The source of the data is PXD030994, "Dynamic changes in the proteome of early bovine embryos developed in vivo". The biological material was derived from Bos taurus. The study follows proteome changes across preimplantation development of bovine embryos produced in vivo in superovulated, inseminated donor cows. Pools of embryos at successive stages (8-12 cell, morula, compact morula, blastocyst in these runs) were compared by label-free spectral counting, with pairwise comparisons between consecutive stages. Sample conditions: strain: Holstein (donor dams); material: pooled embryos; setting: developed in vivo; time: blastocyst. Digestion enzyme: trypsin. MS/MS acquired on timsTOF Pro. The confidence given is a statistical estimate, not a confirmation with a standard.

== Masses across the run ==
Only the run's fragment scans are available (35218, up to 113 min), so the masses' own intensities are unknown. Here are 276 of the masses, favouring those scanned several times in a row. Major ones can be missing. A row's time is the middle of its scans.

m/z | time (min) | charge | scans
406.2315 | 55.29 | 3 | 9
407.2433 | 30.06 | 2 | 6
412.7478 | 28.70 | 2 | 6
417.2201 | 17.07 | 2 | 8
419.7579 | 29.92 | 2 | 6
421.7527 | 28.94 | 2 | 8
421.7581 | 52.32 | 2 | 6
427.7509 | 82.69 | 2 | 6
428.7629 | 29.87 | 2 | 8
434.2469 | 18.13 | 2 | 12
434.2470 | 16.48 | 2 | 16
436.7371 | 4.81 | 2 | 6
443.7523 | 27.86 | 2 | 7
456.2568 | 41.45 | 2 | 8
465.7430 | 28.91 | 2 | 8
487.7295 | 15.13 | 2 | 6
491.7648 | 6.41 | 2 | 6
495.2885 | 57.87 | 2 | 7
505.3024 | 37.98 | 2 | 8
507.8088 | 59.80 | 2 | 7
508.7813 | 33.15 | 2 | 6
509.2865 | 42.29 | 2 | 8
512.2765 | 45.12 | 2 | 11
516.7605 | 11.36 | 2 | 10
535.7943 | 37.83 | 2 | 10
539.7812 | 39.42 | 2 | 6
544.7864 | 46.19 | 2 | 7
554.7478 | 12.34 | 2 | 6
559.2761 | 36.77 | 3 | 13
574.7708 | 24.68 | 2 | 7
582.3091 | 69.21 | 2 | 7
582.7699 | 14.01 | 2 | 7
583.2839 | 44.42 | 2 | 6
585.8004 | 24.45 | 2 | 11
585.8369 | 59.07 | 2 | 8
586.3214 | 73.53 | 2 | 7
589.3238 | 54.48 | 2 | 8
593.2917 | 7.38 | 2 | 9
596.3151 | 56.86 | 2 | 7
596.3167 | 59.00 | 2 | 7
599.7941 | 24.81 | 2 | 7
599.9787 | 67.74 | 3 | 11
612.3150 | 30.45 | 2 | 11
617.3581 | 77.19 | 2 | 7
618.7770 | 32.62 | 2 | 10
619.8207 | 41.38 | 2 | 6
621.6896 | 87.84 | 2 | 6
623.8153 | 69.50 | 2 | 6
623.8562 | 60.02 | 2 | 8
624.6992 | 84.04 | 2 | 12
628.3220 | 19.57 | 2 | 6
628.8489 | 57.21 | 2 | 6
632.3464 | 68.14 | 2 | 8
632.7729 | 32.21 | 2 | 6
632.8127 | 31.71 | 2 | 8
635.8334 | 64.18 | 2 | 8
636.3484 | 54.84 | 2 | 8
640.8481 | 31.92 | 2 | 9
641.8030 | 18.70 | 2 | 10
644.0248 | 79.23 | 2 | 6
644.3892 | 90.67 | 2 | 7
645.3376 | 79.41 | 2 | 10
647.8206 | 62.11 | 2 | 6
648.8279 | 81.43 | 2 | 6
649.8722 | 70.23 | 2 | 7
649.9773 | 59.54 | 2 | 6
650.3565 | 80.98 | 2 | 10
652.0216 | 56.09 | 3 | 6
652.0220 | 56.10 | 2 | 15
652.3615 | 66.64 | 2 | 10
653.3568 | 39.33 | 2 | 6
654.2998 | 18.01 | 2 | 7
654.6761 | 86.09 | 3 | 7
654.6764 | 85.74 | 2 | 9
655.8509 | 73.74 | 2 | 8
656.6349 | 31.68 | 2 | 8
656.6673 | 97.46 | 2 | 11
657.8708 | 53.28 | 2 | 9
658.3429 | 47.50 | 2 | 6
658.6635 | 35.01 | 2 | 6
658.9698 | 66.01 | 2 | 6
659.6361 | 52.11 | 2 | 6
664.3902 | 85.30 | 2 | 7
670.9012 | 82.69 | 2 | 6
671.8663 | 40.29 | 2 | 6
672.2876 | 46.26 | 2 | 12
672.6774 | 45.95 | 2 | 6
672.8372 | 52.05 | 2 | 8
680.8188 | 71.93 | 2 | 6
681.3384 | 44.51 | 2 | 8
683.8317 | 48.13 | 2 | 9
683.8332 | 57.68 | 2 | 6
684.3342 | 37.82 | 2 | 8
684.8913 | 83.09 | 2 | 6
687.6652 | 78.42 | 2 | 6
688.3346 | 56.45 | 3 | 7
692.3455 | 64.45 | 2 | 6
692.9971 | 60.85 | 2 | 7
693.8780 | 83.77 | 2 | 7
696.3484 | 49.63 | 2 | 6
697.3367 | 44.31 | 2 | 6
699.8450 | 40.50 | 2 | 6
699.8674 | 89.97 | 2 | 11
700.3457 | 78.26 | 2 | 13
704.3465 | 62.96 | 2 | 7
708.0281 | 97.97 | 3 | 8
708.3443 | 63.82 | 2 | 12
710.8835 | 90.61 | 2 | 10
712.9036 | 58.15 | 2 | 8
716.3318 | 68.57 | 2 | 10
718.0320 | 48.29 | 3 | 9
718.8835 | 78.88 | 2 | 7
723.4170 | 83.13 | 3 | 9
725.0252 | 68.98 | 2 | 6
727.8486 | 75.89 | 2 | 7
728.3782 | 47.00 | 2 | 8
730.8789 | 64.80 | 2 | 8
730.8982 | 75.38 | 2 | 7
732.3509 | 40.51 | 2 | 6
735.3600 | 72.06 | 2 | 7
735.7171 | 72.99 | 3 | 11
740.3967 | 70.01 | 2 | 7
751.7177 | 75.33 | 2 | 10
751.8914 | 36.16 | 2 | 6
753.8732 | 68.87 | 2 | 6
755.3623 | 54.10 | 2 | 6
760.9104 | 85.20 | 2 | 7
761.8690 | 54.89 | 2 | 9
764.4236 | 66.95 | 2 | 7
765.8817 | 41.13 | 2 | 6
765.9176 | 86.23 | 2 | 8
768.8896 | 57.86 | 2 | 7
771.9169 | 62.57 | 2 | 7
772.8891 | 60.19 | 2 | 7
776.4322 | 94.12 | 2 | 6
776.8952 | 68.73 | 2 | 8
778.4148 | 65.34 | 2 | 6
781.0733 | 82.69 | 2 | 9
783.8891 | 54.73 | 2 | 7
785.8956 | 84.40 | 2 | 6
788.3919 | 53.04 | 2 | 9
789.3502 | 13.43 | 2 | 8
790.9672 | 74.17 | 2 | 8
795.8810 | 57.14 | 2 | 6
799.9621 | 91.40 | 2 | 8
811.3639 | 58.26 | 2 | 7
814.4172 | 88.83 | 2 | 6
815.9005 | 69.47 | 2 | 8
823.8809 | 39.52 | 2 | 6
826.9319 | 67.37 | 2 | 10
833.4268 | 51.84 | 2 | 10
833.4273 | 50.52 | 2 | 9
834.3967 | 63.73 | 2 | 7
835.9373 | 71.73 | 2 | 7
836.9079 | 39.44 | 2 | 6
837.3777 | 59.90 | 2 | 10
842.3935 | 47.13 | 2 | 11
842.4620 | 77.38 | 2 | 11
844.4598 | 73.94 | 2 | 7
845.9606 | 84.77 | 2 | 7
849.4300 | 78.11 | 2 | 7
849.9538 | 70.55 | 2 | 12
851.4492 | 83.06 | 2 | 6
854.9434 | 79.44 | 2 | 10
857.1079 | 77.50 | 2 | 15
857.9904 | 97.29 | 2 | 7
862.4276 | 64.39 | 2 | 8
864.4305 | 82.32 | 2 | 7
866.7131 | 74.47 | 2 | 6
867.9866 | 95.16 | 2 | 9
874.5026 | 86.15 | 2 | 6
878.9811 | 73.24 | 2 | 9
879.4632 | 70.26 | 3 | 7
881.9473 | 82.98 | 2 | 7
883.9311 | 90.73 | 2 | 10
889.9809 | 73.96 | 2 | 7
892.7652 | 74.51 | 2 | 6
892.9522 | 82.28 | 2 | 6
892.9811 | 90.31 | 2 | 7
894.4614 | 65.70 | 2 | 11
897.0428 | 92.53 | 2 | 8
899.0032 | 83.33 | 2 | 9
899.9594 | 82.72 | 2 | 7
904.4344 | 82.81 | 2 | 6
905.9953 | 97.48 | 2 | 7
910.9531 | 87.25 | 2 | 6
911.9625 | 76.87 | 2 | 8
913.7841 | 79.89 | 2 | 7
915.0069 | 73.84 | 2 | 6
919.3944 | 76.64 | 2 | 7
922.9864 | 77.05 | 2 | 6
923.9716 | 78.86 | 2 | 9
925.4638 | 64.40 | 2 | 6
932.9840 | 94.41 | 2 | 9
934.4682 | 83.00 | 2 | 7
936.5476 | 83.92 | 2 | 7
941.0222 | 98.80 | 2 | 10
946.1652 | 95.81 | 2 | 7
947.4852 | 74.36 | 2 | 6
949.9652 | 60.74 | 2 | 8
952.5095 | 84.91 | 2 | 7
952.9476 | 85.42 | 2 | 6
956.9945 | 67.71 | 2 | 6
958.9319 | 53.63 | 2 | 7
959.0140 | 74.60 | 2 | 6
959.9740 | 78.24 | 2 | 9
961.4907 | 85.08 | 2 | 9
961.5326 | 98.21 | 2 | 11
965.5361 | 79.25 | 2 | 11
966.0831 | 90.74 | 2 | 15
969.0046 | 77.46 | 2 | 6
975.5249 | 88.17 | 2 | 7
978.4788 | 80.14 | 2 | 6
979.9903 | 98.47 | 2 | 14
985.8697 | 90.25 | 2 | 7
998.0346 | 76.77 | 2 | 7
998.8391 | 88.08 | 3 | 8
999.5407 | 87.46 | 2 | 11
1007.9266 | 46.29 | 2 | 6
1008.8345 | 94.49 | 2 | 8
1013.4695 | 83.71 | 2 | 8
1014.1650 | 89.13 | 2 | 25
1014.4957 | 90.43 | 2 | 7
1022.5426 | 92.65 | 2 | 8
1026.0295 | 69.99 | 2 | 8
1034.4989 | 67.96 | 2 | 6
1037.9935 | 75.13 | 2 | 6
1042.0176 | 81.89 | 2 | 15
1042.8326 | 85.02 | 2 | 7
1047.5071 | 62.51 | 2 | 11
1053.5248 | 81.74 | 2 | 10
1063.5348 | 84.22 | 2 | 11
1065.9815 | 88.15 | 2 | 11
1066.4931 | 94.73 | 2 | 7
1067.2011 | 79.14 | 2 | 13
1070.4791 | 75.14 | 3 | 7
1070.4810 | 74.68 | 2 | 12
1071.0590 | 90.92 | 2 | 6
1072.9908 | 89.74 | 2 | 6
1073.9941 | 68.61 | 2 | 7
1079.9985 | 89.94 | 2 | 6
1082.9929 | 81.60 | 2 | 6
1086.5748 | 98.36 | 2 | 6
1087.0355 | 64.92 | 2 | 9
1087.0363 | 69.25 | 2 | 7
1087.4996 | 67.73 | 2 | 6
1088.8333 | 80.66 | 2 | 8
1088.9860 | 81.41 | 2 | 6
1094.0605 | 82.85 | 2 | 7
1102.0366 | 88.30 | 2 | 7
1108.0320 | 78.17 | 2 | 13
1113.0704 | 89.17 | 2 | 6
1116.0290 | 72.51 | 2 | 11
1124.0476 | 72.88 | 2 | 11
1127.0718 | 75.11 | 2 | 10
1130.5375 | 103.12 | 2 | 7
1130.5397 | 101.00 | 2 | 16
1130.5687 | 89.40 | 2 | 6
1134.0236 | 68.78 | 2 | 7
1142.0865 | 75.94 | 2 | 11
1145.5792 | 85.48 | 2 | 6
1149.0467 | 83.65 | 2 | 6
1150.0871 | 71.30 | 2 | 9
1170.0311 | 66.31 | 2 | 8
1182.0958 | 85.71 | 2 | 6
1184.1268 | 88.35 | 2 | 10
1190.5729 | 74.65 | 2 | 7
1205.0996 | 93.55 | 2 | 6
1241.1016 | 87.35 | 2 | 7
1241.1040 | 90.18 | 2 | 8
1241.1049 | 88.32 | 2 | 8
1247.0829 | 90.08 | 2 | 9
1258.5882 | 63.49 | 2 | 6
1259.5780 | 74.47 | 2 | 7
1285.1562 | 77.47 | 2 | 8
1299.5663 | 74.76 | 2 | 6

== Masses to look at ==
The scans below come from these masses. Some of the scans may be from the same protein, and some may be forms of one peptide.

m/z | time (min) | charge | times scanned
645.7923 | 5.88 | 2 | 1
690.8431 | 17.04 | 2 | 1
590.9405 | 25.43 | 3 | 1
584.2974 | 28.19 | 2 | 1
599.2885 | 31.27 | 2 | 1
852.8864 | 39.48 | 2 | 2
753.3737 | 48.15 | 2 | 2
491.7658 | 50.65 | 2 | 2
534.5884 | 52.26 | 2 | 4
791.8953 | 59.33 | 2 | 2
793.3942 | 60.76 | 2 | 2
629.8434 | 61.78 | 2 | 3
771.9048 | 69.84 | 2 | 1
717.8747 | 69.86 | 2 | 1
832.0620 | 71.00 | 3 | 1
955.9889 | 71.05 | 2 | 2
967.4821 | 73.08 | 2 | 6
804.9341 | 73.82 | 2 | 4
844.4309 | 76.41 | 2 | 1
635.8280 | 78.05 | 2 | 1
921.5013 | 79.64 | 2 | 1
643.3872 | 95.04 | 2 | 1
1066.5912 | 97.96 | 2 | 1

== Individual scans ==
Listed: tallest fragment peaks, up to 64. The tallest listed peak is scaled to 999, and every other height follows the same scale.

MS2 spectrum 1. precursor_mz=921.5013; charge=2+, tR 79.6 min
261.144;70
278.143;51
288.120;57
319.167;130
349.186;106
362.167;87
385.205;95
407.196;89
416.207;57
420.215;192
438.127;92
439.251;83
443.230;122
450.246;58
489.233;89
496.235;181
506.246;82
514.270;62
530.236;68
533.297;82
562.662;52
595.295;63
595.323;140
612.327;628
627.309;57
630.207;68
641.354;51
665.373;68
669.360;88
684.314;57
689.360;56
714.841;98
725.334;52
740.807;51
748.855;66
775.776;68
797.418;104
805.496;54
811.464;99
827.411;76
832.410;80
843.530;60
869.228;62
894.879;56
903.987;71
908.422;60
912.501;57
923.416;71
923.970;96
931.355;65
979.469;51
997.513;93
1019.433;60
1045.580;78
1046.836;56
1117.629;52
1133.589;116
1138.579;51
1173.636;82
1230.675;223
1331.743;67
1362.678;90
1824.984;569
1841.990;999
Fragment ions:
1841.990 p
612.327 b(6)
1230.675 y(13)
420.215 y(4)
496.235 b(5)-NH3
319.167 y(3)
797.418 b(9)
385.205 internal LEAA
669.360 b(7)
533.297 y(5)
1173.636 y(12)
1045.580 y(10)
665.373 y(14)++
595.295 b(6)-NH3
908.422 b(10)-NH3
912.501 p-H2O++
641.354 a(7)
979.469 b(11)-NH3
Rank 1: QLEAAVGGAQALSLLTGSR
P(correct): 90%

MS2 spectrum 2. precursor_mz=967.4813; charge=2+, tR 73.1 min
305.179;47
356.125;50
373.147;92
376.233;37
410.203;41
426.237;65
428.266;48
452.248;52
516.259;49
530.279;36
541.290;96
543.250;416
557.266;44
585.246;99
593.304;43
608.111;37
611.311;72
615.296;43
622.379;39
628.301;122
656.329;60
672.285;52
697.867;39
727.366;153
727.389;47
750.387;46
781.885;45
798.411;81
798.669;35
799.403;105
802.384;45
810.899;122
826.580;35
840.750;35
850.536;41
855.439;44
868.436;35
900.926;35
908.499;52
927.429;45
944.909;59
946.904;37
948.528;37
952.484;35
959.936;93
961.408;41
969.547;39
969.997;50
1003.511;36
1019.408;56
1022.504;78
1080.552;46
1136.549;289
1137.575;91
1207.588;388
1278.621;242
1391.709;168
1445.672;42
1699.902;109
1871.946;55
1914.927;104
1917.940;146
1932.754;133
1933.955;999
Fragment ions:
1933.955 p
543.250 b(5)
1207.588 y(13)
1136.549 y(12)
1278.621 y(14)
1391.709 y(15)
727.366 b(7)
373.147 b(3)
798.411 b(8)
1022.504 y(10)
656.329 b(6)
305.179 y(3)
855.439 b(9)
1445.672 b(15)
Rank 1: WADAVIAAGGDGTM(ox)LLAASK
P(correct): 90%

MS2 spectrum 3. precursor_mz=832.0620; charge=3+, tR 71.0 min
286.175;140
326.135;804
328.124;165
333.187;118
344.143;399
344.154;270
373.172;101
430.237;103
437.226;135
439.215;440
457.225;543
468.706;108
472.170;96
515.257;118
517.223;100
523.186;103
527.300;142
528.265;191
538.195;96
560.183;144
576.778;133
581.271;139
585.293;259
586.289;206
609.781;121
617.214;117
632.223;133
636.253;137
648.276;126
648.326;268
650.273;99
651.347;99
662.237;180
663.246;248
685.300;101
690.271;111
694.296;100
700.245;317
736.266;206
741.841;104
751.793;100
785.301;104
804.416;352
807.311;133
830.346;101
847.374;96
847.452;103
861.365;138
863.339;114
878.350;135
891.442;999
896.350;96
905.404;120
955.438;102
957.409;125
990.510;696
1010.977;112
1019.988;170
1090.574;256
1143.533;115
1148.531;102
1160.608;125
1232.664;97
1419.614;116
Fragment ions:
891.442 y(9)
326.135 b(3)-H2O
990.510 y(10)
457.225 b(4)
439.215 b(4)-H2O
344.143 b(3)
804.416 y(8)
648.326 y(6)
585.293 b(6)
528.265 b(5)
286.175 internal TLA
437.226 y(9)-H2O++
1160.608 y(12)
333.187 y(3)
1010.977 y(23)-NH3++
955.438 y(21)++
373.172 internal GVSE
Rank 1: (ac)-AETLAGSSDSGSGTAAVVSGVSEVGTR
P(correct): 90%

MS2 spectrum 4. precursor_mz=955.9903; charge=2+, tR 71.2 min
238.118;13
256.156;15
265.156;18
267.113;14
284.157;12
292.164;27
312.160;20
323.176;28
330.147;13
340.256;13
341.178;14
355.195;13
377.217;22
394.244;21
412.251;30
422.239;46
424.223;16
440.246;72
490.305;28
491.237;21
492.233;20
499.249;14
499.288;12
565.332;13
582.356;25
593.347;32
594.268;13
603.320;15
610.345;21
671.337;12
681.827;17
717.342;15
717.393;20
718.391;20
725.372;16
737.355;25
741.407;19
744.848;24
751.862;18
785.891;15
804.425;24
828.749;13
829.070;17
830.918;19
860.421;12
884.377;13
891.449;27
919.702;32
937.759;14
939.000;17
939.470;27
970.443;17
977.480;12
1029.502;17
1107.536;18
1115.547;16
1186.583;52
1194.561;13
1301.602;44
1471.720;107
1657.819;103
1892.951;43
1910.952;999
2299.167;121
Fragment ions:
1910.952 p
1471.720 y(13)
1657.819 y(15)
440.246 b(5)
1186.583 y(10)
422.239 b(5)-H2O
1301.602 y(11)
412.251 a(5)
323.176 b(4)-H2O
292.164 y(2)-H2O
891.449 y(7)
582.356 a(7)
744.848 b(15)++
804.425 y(6)
610.345 b(7)
717.393 y(5)
1107.536 b(12)
725.372 b(8)
1115.547 y(9)
785.891 y(14)++
341.178 b(4)
1194.561 b(13)
284.157 internal PVS
671.337 b(14)++
Rank 1: GPVSVGIDASHSSFFLYK
P(correct): 90%

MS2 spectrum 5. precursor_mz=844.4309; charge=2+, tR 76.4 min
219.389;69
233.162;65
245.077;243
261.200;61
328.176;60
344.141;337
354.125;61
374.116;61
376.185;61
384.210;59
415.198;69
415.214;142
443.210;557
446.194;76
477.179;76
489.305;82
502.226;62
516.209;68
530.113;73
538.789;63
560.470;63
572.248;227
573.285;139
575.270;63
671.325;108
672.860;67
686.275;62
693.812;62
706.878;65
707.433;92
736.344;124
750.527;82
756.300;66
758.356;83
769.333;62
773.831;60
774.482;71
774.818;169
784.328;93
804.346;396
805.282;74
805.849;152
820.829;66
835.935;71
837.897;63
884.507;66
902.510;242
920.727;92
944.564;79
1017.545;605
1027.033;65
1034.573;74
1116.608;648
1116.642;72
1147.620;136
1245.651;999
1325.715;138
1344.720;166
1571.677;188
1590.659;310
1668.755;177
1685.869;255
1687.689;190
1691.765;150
Fragment ions:
1245.651 y(11)
1116.608 y(10)
1017.545 y(9)
443.210 b(4)
344.141 b(3)
245.077 b(2)
902.510 y(8)
572.248 b(5)
1344.720 y(12)
415.214 a(4)
671.325 b(6)
835.935 p-NH3++
672.860 y(12)++
884.507 y(8)-H2O
374.116 internal DEE
Rank 1: DEVVEVDEETVAILK
P(correct): 90%

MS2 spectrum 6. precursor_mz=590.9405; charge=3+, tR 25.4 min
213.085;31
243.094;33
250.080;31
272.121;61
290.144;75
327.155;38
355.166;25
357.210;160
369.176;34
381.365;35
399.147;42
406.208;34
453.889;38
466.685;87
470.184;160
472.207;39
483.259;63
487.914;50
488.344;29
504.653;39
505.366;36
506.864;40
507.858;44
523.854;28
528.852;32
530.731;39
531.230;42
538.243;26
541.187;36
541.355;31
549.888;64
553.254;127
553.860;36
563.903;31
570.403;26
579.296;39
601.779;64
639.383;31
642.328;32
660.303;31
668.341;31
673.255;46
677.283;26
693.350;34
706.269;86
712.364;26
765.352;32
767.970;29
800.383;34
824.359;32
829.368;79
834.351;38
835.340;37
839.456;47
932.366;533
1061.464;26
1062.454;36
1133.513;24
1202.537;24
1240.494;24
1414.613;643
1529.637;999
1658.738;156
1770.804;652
Fragment ions:
1529.637 y(13)
1770.804 p
1414.613 y(12)
932.366 y(7)
357.210 b(3)
466.685 y(7)++
706.269 y(5)
829.368 y(14)++
290.144 y(2)
601.779 y(10)++
839.456 b(8)
399.147 internal DPDA
531.230 y(8)++ isotope
530.731 y(8)++
472.207 y(12)+++
693.350 b(7)-H2O
213.085 internal DP
1202.537 y(10)
Rank 1: IKDPDAAKPEDWDDR
P(correct): 99%

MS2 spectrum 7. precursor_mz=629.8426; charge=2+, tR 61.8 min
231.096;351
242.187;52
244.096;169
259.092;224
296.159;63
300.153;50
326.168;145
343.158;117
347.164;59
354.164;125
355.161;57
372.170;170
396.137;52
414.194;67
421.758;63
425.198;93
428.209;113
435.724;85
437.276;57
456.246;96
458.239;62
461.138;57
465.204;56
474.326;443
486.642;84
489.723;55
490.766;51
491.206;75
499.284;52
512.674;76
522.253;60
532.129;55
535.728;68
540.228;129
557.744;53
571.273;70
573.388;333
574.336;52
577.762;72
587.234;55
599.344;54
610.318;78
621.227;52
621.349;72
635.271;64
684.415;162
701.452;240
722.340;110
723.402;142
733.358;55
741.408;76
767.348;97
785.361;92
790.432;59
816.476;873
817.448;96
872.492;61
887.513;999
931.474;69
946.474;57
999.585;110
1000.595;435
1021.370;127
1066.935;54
Fragment ions:
887.513 y(8)
816.476 y(7)
474.326 y(4)
1000.595 y(9)
231.096 a(2)
573.388 y(5)
701.452 y(6)
259.092 b(2)
372.170 b(3)
684.415 y(6)-NH3
540.228 b(5)-H2O
354.164 b(3)-H2O
343.158 internal DQV
428.209 internal LADQ
767.348 b(7)-H2O
425.198 b(4)-H2O
785.361 b(7)
414.194 internal ADQV
242.187 y(2)-H2O
300.153 internal LAD
Rank 1: EELADQVLTLK
P(correct): 99%

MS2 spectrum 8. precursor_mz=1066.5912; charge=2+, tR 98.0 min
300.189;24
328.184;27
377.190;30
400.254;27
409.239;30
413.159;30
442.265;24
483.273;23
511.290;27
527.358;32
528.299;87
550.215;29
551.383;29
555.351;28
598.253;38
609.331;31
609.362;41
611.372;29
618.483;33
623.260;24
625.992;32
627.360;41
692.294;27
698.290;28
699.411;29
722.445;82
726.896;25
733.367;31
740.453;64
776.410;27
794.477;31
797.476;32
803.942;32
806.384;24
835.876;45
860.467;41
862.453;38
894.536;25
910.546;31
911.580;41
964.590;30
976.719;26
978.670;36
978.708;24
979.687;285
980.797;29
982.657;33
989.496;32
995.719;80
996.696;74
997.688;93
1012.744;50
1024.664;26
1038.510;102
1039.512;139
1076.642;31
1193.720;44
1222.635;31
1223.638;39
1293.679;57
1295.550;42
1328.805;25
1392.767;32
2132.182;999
Fragment ions:
2132.182 p
1038.510 y(10)
528.299 b(5)
722.445 b(7)-H2O
740.453 b(7)
1293.679 y(13)
860.467 y(17)++
1223.638 y(12) isotope
1392.767 y(14)
910.546 b(9)
733.367 y(7)
1222.635 y(12)
400.254 y(4)-H2O
1328.805 b(13)
300.189 b(3)
Rank 1: LSVLDLVVALAPHADEAAISK
P(correct): 90%

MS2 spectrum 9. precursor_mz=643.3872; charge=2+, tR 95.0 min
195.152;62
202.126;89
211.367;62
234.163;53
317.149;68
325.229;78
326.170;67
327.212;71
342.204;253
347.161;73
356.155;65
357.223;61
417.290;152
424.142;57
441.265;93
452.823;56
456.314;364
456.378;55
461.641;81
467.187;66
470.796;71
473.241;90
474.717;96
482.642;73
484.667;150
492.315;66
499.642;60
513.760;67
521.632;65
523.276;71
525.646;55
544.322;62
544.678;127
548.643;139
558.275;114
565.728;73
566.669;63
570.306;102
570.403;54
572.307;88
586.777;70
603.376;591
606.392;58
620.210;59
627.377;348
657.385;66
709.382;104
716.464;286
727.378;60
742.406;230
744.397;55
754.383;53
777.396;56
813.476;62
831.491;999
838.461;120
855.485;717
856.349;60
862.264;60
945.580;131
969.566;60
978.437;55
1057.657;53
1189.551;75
Fragment ions:
831.491 y(7)
603.376 y(5)
456.314 y(4)
716.464 y(6)
570.306 b(5)
441.265 internal VLLD
813.476 y(7)-H2O
1057.657 y(9)
Rank 1: EVLLDIFPVLK
P(correct): 99%

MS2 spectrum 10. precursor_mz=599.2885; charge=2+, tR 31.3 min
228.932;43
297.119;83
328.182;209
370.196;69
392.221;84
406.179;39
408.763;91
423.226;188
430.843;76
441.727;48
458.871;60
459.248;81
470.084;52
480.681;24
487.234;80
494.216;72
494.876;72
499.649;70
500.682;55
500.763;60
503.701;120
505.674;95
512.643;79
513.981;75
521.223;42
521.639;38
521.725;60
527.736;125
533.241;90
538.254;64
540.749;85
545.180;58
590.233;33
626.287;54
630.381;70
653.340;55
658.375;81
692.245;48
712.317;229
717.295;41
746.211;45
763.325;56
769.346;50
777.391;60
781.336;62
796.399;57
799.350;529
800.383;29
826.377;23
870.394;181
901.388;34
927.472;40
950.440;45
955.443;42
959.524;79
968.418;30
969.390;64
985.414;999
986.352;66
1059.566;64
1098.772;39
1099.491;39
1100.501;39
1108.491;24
Fragment ions:
985.414 y(9)
799.350 y(7)
712.317 y(6)
328.182 b(3)
423.226 y(3)
870.394 y(8)
540.749 y(10)-H2O++
538.254 y(4)
781.336 y(7)-H2O
521.223 y(4)-NH3
Rank 1: VLDASSSDFTR
P(correct): 99%

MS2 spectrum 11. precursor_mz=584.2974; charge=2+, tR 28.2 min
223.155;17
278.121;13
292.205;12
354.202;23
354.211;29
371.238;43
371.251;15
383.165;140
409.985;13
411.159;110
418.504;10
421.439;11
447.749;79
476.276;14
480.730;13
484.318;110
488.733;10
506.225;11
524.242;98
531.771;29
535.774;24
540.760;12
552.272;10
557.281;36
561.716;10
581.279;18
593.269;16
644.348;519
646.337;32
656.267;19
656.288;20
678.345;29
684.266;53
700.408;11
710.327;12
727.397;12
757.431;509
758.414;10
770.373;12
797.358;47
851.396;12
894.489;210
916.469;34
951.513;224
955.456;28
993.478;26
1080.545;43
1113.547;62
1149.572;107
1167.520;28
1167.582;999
Fragment ions:
1167.582 p
644.348 y(5)
757.431 y(6)
951.513 y(8)
894.489 y(7)
383.165 a(4)
484.318 y(4)
411.159 b(4)
524.242 b(5)
447.749 y(7)++
684.266 b(6)
797.358 b(7)
371.238 y(3)
1080.545 y(9)
531.771 y(9)-H2O++
354.211 y(3)-NH3
993.478 b(9)
506.225 b(5)-H2O
Rank 1: SEGHLC(cam)LPVR
P(correct): 99%

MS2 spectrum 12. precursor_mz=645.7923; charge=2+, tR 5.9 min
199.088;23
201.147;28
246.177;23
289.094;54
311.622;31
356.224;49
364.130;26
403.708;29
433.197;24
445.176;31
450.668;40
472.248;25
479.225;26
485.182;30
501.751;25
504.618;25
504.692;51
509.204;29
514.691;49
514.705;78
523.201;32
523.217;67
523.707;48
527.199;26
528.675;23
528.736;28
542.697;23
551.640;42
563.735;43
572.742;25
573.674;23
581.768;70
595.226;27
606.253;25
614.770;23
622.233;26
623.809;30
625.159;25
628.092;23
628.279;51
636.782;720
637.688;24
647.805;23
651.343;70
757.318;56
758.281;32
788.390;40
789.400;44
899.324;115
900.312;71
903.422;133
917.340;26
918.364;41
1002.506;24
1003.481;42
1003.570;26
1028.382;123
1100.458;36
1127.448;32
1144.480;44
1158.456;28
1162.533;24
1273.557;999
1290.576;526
Fragment ions:
636.782 p-H2O++
1290.576 p
903.422 y(7)
1028.382 b(8)-NH3
899.324 b(7)-H2O
900.312 b(7)-NH3
581.768 y(9)++
651.343 y(5)
523.217 b(8)++
289.094 b(2)
514.691 b(8)-NH3++
356.224 y(3)-H2O
1144.480 b(9)
563.735 b(9)-H2O++
788.390 y(6)
450.668 b(7)-NH3++
1127.448 b(9)-NH3
311.622 b(5)-H2O++
485.182 b(4)-H2O
622.233 b(5)-H2O
917.340 b(7)
501.751 y(8)++
572.742 b(9)++
1162.533 y(9)
1002.506 y(8)
246.177 y(2)
Rank 1: QC(cam)VDHYNQVK
P(correct): 99%

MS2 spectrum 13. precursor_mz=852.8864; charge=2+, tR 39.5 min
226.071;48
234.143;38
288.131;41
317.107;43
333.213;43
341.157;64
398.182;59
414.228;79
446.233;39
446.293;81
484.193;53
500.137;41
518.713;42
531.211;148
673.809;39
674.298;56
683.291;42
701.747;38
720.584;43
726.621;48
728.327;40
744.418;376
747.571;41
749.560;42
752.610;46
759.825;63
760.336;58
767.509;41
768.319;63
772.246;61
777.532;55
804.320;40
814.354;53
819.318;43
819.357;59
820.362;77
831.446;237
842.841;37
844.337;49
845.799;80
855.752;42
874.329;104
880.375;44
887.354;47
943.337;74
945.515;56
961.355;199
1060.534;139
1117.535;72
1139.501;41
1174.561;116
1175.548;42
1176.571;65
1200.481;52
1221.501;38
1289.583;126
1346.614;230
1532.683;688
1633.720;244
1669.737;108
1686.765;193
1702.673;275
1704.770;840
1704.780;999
Fragment ions:
1704.770 p
1532.683 y(15)
744.418 y(7)
1633.720 y(16)
831.446 y(8)
1346.614 y(14)
961.355 b(10)
531.211 b(5)
1060.534 y(10)
1289.583 y(13)
1174.561 y(12)
874.329 b(9)
446.293 y(4)
414.228 internal SNIV
943.337 b(10)-H2O
1117.535 y(11)
341.157 b(3)-H2O
398.182 b(4)-H2O
333.213 y(3)
317.107 internal DNS
288.131 internal TW
673.809 y(14)++
234.143 y(2)
Rank 1: ATWGDGGDNSPSNIVSK
P(correct): 99%

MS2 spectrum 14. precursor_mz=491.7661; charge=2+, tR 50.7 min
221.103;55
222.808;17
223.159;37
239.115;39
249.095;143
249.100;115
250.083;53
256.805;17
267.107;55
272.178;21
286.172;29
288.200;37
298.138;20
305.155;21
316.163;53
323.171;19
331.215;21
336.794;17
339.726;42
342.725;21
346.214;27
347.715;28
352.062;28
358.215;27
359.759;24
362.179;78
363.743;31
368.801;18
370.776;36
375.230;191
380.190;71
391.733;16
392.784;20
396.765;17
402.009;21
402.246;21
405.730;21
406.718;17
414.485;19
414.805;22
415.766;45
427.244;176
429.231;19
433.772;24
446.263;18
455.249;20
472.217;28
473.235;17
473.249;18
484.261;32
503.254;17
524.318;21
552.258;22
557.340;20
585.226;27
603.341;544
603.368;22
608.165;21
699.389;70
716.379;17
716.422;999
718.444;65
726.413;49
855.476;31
Fragment ions:
716.422 y(6)
603.341 y(5)
427.244 y(7)++
249.095 b(2)-H2O
362.179 b(3)-H2O
380.190 b(3)
267.107 b(2)
239.115 a(2)
Rank 1: EHLQEKAK
P(correct): 80%
Next best: none of these (20%)

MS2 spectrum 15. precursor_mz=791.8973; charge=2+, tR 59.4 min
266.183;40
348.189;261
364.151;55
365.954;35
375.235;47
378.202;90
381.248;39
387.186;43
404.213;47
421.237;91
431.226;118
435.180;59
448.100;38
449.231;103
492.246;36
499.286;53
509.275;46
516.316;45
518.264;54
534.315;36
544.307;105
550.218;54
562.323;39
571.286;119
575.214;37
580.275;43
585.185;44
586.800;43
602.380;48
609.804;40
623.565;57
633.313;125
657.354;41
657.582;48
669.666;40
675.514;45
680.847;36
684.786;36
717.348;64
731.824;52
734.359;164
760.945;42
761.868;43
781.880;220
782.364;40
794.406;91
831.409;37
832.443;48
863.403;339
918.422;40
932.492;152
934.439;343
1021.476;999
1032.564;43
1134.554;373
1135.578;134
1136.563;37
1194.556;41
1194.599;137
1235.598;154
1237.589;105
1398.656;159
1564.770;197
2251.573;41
Fragment ions:
1021.476 y(9)
1134.554 y(10)
934.439 y(8)
863.403 y(7)
348.189 b(3)
734.359 y(6)
1398.656 y(12)
1235.598 y(11)
633.313 y(5)
431.226 b(4)-H2O
544.307 b(5)-H2O
449.231 b(4)
378.202 internal LYT
375.235 y(3)
562.323 b(5)
831.409 b(8)-H2O
Rank 1: ALYTLSAETEELSR
P(correct): 99%

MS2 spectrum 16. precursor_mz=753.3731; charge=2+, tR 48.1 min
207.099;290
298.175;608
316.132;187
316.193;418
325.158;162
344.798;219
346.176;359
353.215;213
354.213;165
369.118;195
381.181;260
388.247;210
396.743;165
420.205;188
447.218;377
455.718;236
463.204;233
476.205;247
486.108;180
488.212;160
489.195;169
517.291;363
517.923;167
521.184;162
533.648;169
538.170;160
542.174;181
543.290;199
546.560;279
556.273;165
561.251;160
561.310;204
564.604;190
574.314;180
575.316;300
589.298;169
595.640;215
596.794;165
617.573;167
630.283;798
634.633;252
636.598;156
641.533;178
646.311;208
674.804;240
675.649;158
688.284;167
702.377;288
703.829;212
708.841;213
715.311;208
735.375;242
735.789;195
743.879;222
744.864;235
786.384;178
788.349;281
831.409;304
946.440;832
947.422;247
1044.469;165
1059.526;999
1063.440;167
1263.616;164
Fragment ions:
1059.526 y(9)
946.440 y(8)
298.175 b(3)-H2O
316.193 b(3)
447.218 b(4)
517.291 y(4)
346.176 internal ITM
831.409 y(7)
702.377 y(6)
744.864 p-NH3++
388.247 y(3)
646.311 y(11)++
574.314 y(5)
786.384 b(7)-H2O
489.195 internal MLDE
Rank 1: TITMLDEQGEQLK
P(correct): 99%

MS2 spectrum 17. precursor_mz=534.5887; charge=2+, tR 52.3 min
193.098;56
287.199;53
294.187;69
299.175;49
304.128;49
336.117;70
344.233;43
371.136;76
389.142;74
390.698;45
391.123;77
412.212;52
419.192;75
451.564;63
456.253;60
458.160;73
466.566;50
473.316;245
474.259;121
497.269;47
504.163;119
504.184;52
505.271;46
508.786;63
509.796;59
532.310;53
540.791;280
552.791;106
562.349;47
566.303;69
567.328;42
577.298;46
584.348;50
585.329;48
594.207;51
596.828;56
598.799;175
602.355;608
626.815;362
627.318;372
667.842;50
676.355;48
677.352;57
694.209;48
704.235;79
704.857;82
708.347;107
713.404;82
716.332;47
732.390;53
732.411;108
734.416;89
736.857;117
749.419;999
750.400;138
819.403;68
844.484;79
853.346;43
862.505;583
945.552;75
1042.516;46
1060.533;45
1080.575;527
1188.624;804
Fragment ions: nothing assigned
Rank 1: not identified

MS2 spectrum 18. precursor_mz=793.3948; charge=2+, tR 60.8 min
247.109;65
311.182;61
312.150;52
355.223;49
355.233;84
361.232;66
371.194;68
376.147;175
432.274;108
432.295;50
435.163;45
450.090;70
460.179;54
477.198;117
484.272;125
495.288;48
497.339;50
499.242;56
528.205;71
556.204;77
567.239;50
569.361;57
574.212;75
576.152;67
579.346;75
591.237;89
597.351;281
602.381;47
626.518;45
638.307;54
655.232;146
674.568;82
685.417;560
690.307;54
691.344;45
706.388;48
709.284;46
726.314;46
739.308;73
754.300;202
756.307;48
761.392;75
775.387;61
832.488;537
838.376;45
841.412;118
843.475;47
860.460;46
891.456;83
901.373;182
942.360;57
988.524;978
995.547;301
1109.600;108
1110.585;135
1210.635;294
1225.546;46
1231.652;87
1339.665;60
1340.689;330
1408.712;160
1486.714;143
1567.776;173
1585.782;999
Fragment ions:
1585.782 p
685.417 y(7)
832.488 y(8)
995.547 y(9)
1210.635 y(11)
754.300 b(6)
901.373 b(7)
376.147 b(3)
1486.714 y(13)
477.198 b(4)
432.274 y(4)
1109.600 y(10)
591.237 b(5)
761.392 p-CH4SO++
574.212 b(5)-NH3
247.109 b(2)
1339.665 y(12)
690.307 b(6)-CH4SO
312.150 b(3)-CH4SO
1225.546 b(11)
Rank 1: VM(ox)ETNYFGPVALTK
P(correct): 99%
Probable co-eluting peptide: ILQELPSVSQETLK (2+, m/z 792.94): b(3) 355.233, b(4) 484.272, b(5) 597.351, y(9) 988.524

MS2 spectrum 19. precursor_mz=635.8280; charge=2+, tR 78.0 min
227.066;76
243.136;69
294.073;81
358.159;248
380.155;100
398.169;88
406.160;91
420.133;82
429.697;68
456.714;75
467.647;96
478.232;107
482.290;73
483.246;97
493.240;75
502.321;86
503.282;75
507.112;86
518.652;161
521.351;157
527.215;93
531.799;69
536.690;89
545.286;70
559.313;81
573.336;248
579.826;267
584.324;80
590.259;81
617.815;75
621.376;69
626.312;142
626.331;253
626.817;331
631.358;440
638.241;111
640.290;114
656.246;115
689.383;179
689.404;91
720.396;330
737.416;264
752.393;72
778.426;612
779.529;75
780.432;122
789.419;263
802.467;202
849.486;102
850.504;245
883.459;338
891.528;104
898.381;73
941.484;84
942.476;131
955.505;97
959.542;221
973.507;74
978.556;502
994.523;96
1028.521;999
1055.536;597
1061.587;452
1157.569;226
Fragment ions:
1028.521 y(8)
778.426 y(6)
631.358 y(5)
626.817 p-H2O++
1157.569 y(9)
640.290 b(5)
380.155 internal SYF-H2O
406.160 internal FEE
398.169 internal SYF
502.321 y(4)
941.484 y(7)
898.381 b(7)
243.136 b(2)
Rank 1: LESYFEELLK
P(correct): 99%

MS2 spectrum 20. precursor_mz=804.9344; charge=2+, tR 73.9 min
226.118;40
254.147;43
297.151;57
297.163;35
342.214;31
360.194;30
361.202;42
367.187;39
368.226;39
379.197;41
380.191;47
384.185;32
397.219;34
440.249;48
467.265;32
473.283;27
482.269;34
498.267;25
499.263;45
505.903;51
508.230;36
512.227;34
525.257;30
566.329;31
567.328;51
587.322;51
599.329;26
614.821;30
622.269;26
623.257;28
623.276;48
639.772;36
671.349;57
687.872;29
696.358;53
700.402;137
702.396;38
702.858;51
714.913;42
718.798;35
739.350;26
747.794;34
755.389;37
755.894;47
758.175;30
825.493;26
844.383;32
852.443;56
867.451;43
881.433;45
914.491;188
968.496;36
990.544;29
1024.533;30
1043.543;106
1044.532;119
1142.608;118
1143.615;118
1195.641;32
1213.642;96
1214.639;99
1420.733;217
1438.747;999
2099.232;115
Fragment ions:
1438.747 y(13)
1420.733 y(13)-H2O
914.491 y(8)
700.402 y(6)
1143.615 y(10) isotope
1142.608 y(10)
1043.543 y(9)
1214.639 y(11) isotope
1213.642 y(11)
297.151 internal APQ
671.349 y(12)++
587.322 y(5)
755.894 y(14)++ isotope
379.197 b(4)-NH3
226.118 internal PQ
755.389 y(14)++
467.265 b(5)
1195.641 y(11)-H2O
566.329 b(6)
360.194 y(3)
473.283 y(4)
Rank 1: VAPQAVEDVLNIANR
P(correct): 99%

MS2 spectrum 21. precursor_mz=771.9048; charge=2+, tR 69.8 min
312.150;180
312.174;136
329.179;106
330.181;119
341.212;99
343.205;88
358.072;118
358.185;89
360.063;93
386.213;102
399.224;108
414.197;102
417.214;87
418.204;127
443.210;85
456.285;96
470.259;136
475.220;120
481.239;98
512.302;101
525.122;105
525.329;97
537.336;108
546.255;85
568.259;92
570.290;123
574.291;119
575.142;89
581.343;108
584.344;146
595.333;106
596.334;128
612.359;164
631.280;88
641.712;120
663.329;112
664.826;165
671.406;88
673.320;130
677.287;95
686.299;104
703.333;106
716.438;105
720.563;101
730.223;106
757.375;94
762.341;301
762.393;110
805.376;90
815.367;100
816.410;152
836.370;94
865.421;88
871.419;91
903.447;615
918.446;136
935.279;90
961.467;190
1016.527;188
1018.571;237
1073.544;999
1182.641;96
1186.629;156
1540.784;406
Fragment ions:
1073.544 y(10)
903.447 y(8)
1016.527 y(9)
1186.629 y(11)
816.410 y(7)
470.259 b(5)
418.204 y(3)
475.220 y(4)
574.291 y(5)
703.333 y(6)
686.299 y(6)-NH3
Rank 1: LDGALGLSLEVGENR
P(correct): 99%

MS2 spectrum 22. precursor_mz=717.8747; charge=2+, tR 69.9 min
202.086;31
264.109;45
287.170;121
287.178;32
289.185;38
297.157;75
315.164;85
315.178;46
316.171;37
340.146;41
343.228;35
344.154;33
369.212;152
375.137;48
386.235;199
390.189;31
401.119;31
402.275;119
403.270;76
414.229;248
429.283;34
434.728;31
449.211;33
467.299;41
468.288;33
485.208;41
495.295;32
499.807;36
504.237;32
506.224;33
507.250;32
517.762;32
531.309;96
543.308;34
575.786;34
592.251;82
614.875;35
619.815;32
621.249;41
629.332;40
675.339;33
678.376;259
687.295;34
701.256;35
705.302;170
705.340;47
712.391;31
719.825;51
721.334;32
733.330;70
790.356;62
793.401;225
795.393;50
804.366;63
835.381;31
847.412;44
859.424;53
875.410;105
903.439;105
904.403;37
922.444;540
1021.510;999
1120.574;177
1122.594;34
Fragment ions:
1021.510 y(9)
922.444 y(8)
678.376 y(6)
414.229 b(5)
793.401 y(7)
386.235 a(5)
1120.574 y(10)
287.170 a(4)
531.309 y(5)
315.164 b(4)
297.157 b(4)-H2O
289.185 y(3)
Rank 1: GGSLVVEDFEIAAK
P(correct): 99%

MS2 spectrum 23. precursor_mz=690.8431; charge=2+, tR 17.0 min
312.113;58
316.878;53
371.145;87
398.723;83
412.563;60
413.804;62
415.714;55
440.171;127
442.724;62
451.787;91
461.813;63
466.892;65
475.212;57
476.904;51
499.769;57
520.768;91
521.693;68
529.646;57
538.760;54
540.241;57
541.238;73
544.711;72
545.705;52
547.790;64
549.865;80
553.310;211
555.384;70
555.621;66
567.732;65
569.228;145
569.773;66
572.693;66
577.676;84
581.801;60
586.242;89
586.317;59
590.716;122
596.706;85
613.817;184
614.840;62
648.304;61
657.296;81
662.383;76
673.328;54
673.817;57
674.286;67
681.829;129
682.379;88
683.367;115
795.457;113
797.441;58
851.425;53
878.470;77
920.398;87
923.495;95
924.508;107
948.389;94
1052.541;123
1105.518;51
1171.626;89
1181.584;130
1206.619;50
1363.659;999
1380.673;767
Fragment ions:
1380.673 p
553.310 y(4)
1181.584 y(9)
681.829 p-H2O++
440.171 b(4)-H2O
1052.541 y(8)
923.495 y(7)
948.389 b(8)-NH3
586.242 b(5)
312.113 b(3)-NH3
Rank 1: QAEEQIEHLQR
P(correct): 99%

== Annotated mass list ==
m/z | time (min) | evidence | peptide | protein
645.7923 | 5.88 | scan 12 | QC(cam)VDHYNQVK | NDUFA10
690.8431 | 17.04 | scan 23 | QAEEQIEHLQR | RNF40
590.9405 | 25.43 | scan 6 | IKDPDAAKPEDWDDR | CALR
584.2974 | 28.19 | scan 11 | SEGHLC(cam)LPVR | NADK2
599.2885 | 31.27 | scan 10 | VLDASSSDFTR | RRP12
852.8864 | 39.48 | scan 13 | ATWGDGGDNSPSNIVSK | SNAP23
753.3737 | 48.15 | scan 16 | TITMLDEQGEQLK | SNAP23
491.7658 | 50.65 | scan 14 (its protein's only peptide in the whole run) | EHLQEKAK (uncertain) | CCDC34, if the peptide is right (rests on one peptide)
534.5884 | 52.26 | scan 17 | no label | -
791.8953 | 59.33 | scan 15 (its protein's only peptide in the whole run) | ALYTLSAETEELSR | CAMSAP3 (rests on one peptide)
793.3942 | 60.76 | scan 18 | VM(ox)ETNYFGPVALTK | DHRS7B
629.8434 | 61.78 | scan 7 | EELADQVLTLK | RNF20
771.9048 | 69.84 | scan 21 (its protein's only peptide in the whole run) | LDGALGLSLEVGENR | PIH1D1 (rests on one peptide)
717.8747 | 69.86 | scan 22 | GGSLVVEDFEIAAK | ENTPD6
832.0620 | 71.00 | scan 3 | (ac)-AETLAGSSDSGSGTAAVVSGVSEVGTR | SAFB2
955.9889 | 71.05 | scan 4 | GPVSVGIDASHSSFFLYK | CTSS
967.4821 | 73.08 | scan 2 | WADAVIAAGGDGTM(ox)LLAASK | NADK2
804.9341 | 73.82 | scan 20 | VAPQAVEDVLNIANR | NADK2
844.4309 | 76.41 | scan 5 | DEVVEVDEETVAILK | AS3MT
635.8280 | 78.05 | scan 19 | LESYFEELLK | TRIM24
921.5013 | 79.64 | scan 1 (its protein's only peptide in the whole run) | QLEAAVGGAQALSLLTGSR | XYLB (rests on one peptide)
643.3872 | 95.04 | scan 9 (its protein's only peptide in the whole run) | EVLLDIFPVLK | CYP17A1 (rests on one peptide)
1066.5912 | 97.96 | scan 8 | LSVLDLVVALAPHADEAAISK | RRP12

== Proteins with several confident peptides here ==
- Scans 2, 11 and 20: 3 peptides of NAD kinase 2, mitochondrial (NADK2, A0A3Q1LR42). These scans cover residues 242-261, 279-288 and 439-453 of its 555 residues.
- Scans 8 and 10: 2 peptides of Ribosomal RNA processing 12 homolog (RRP12, A0A3Q1M070). These scans cover residues 787-818 of its 1341 residues.
- Scans 13 and 16: 2 peptides of Synaptosomal-associated protein (SNAP23, A0ABZ3NNG4). These scans cover residues 41-53 and 112-128 of its 222 residues.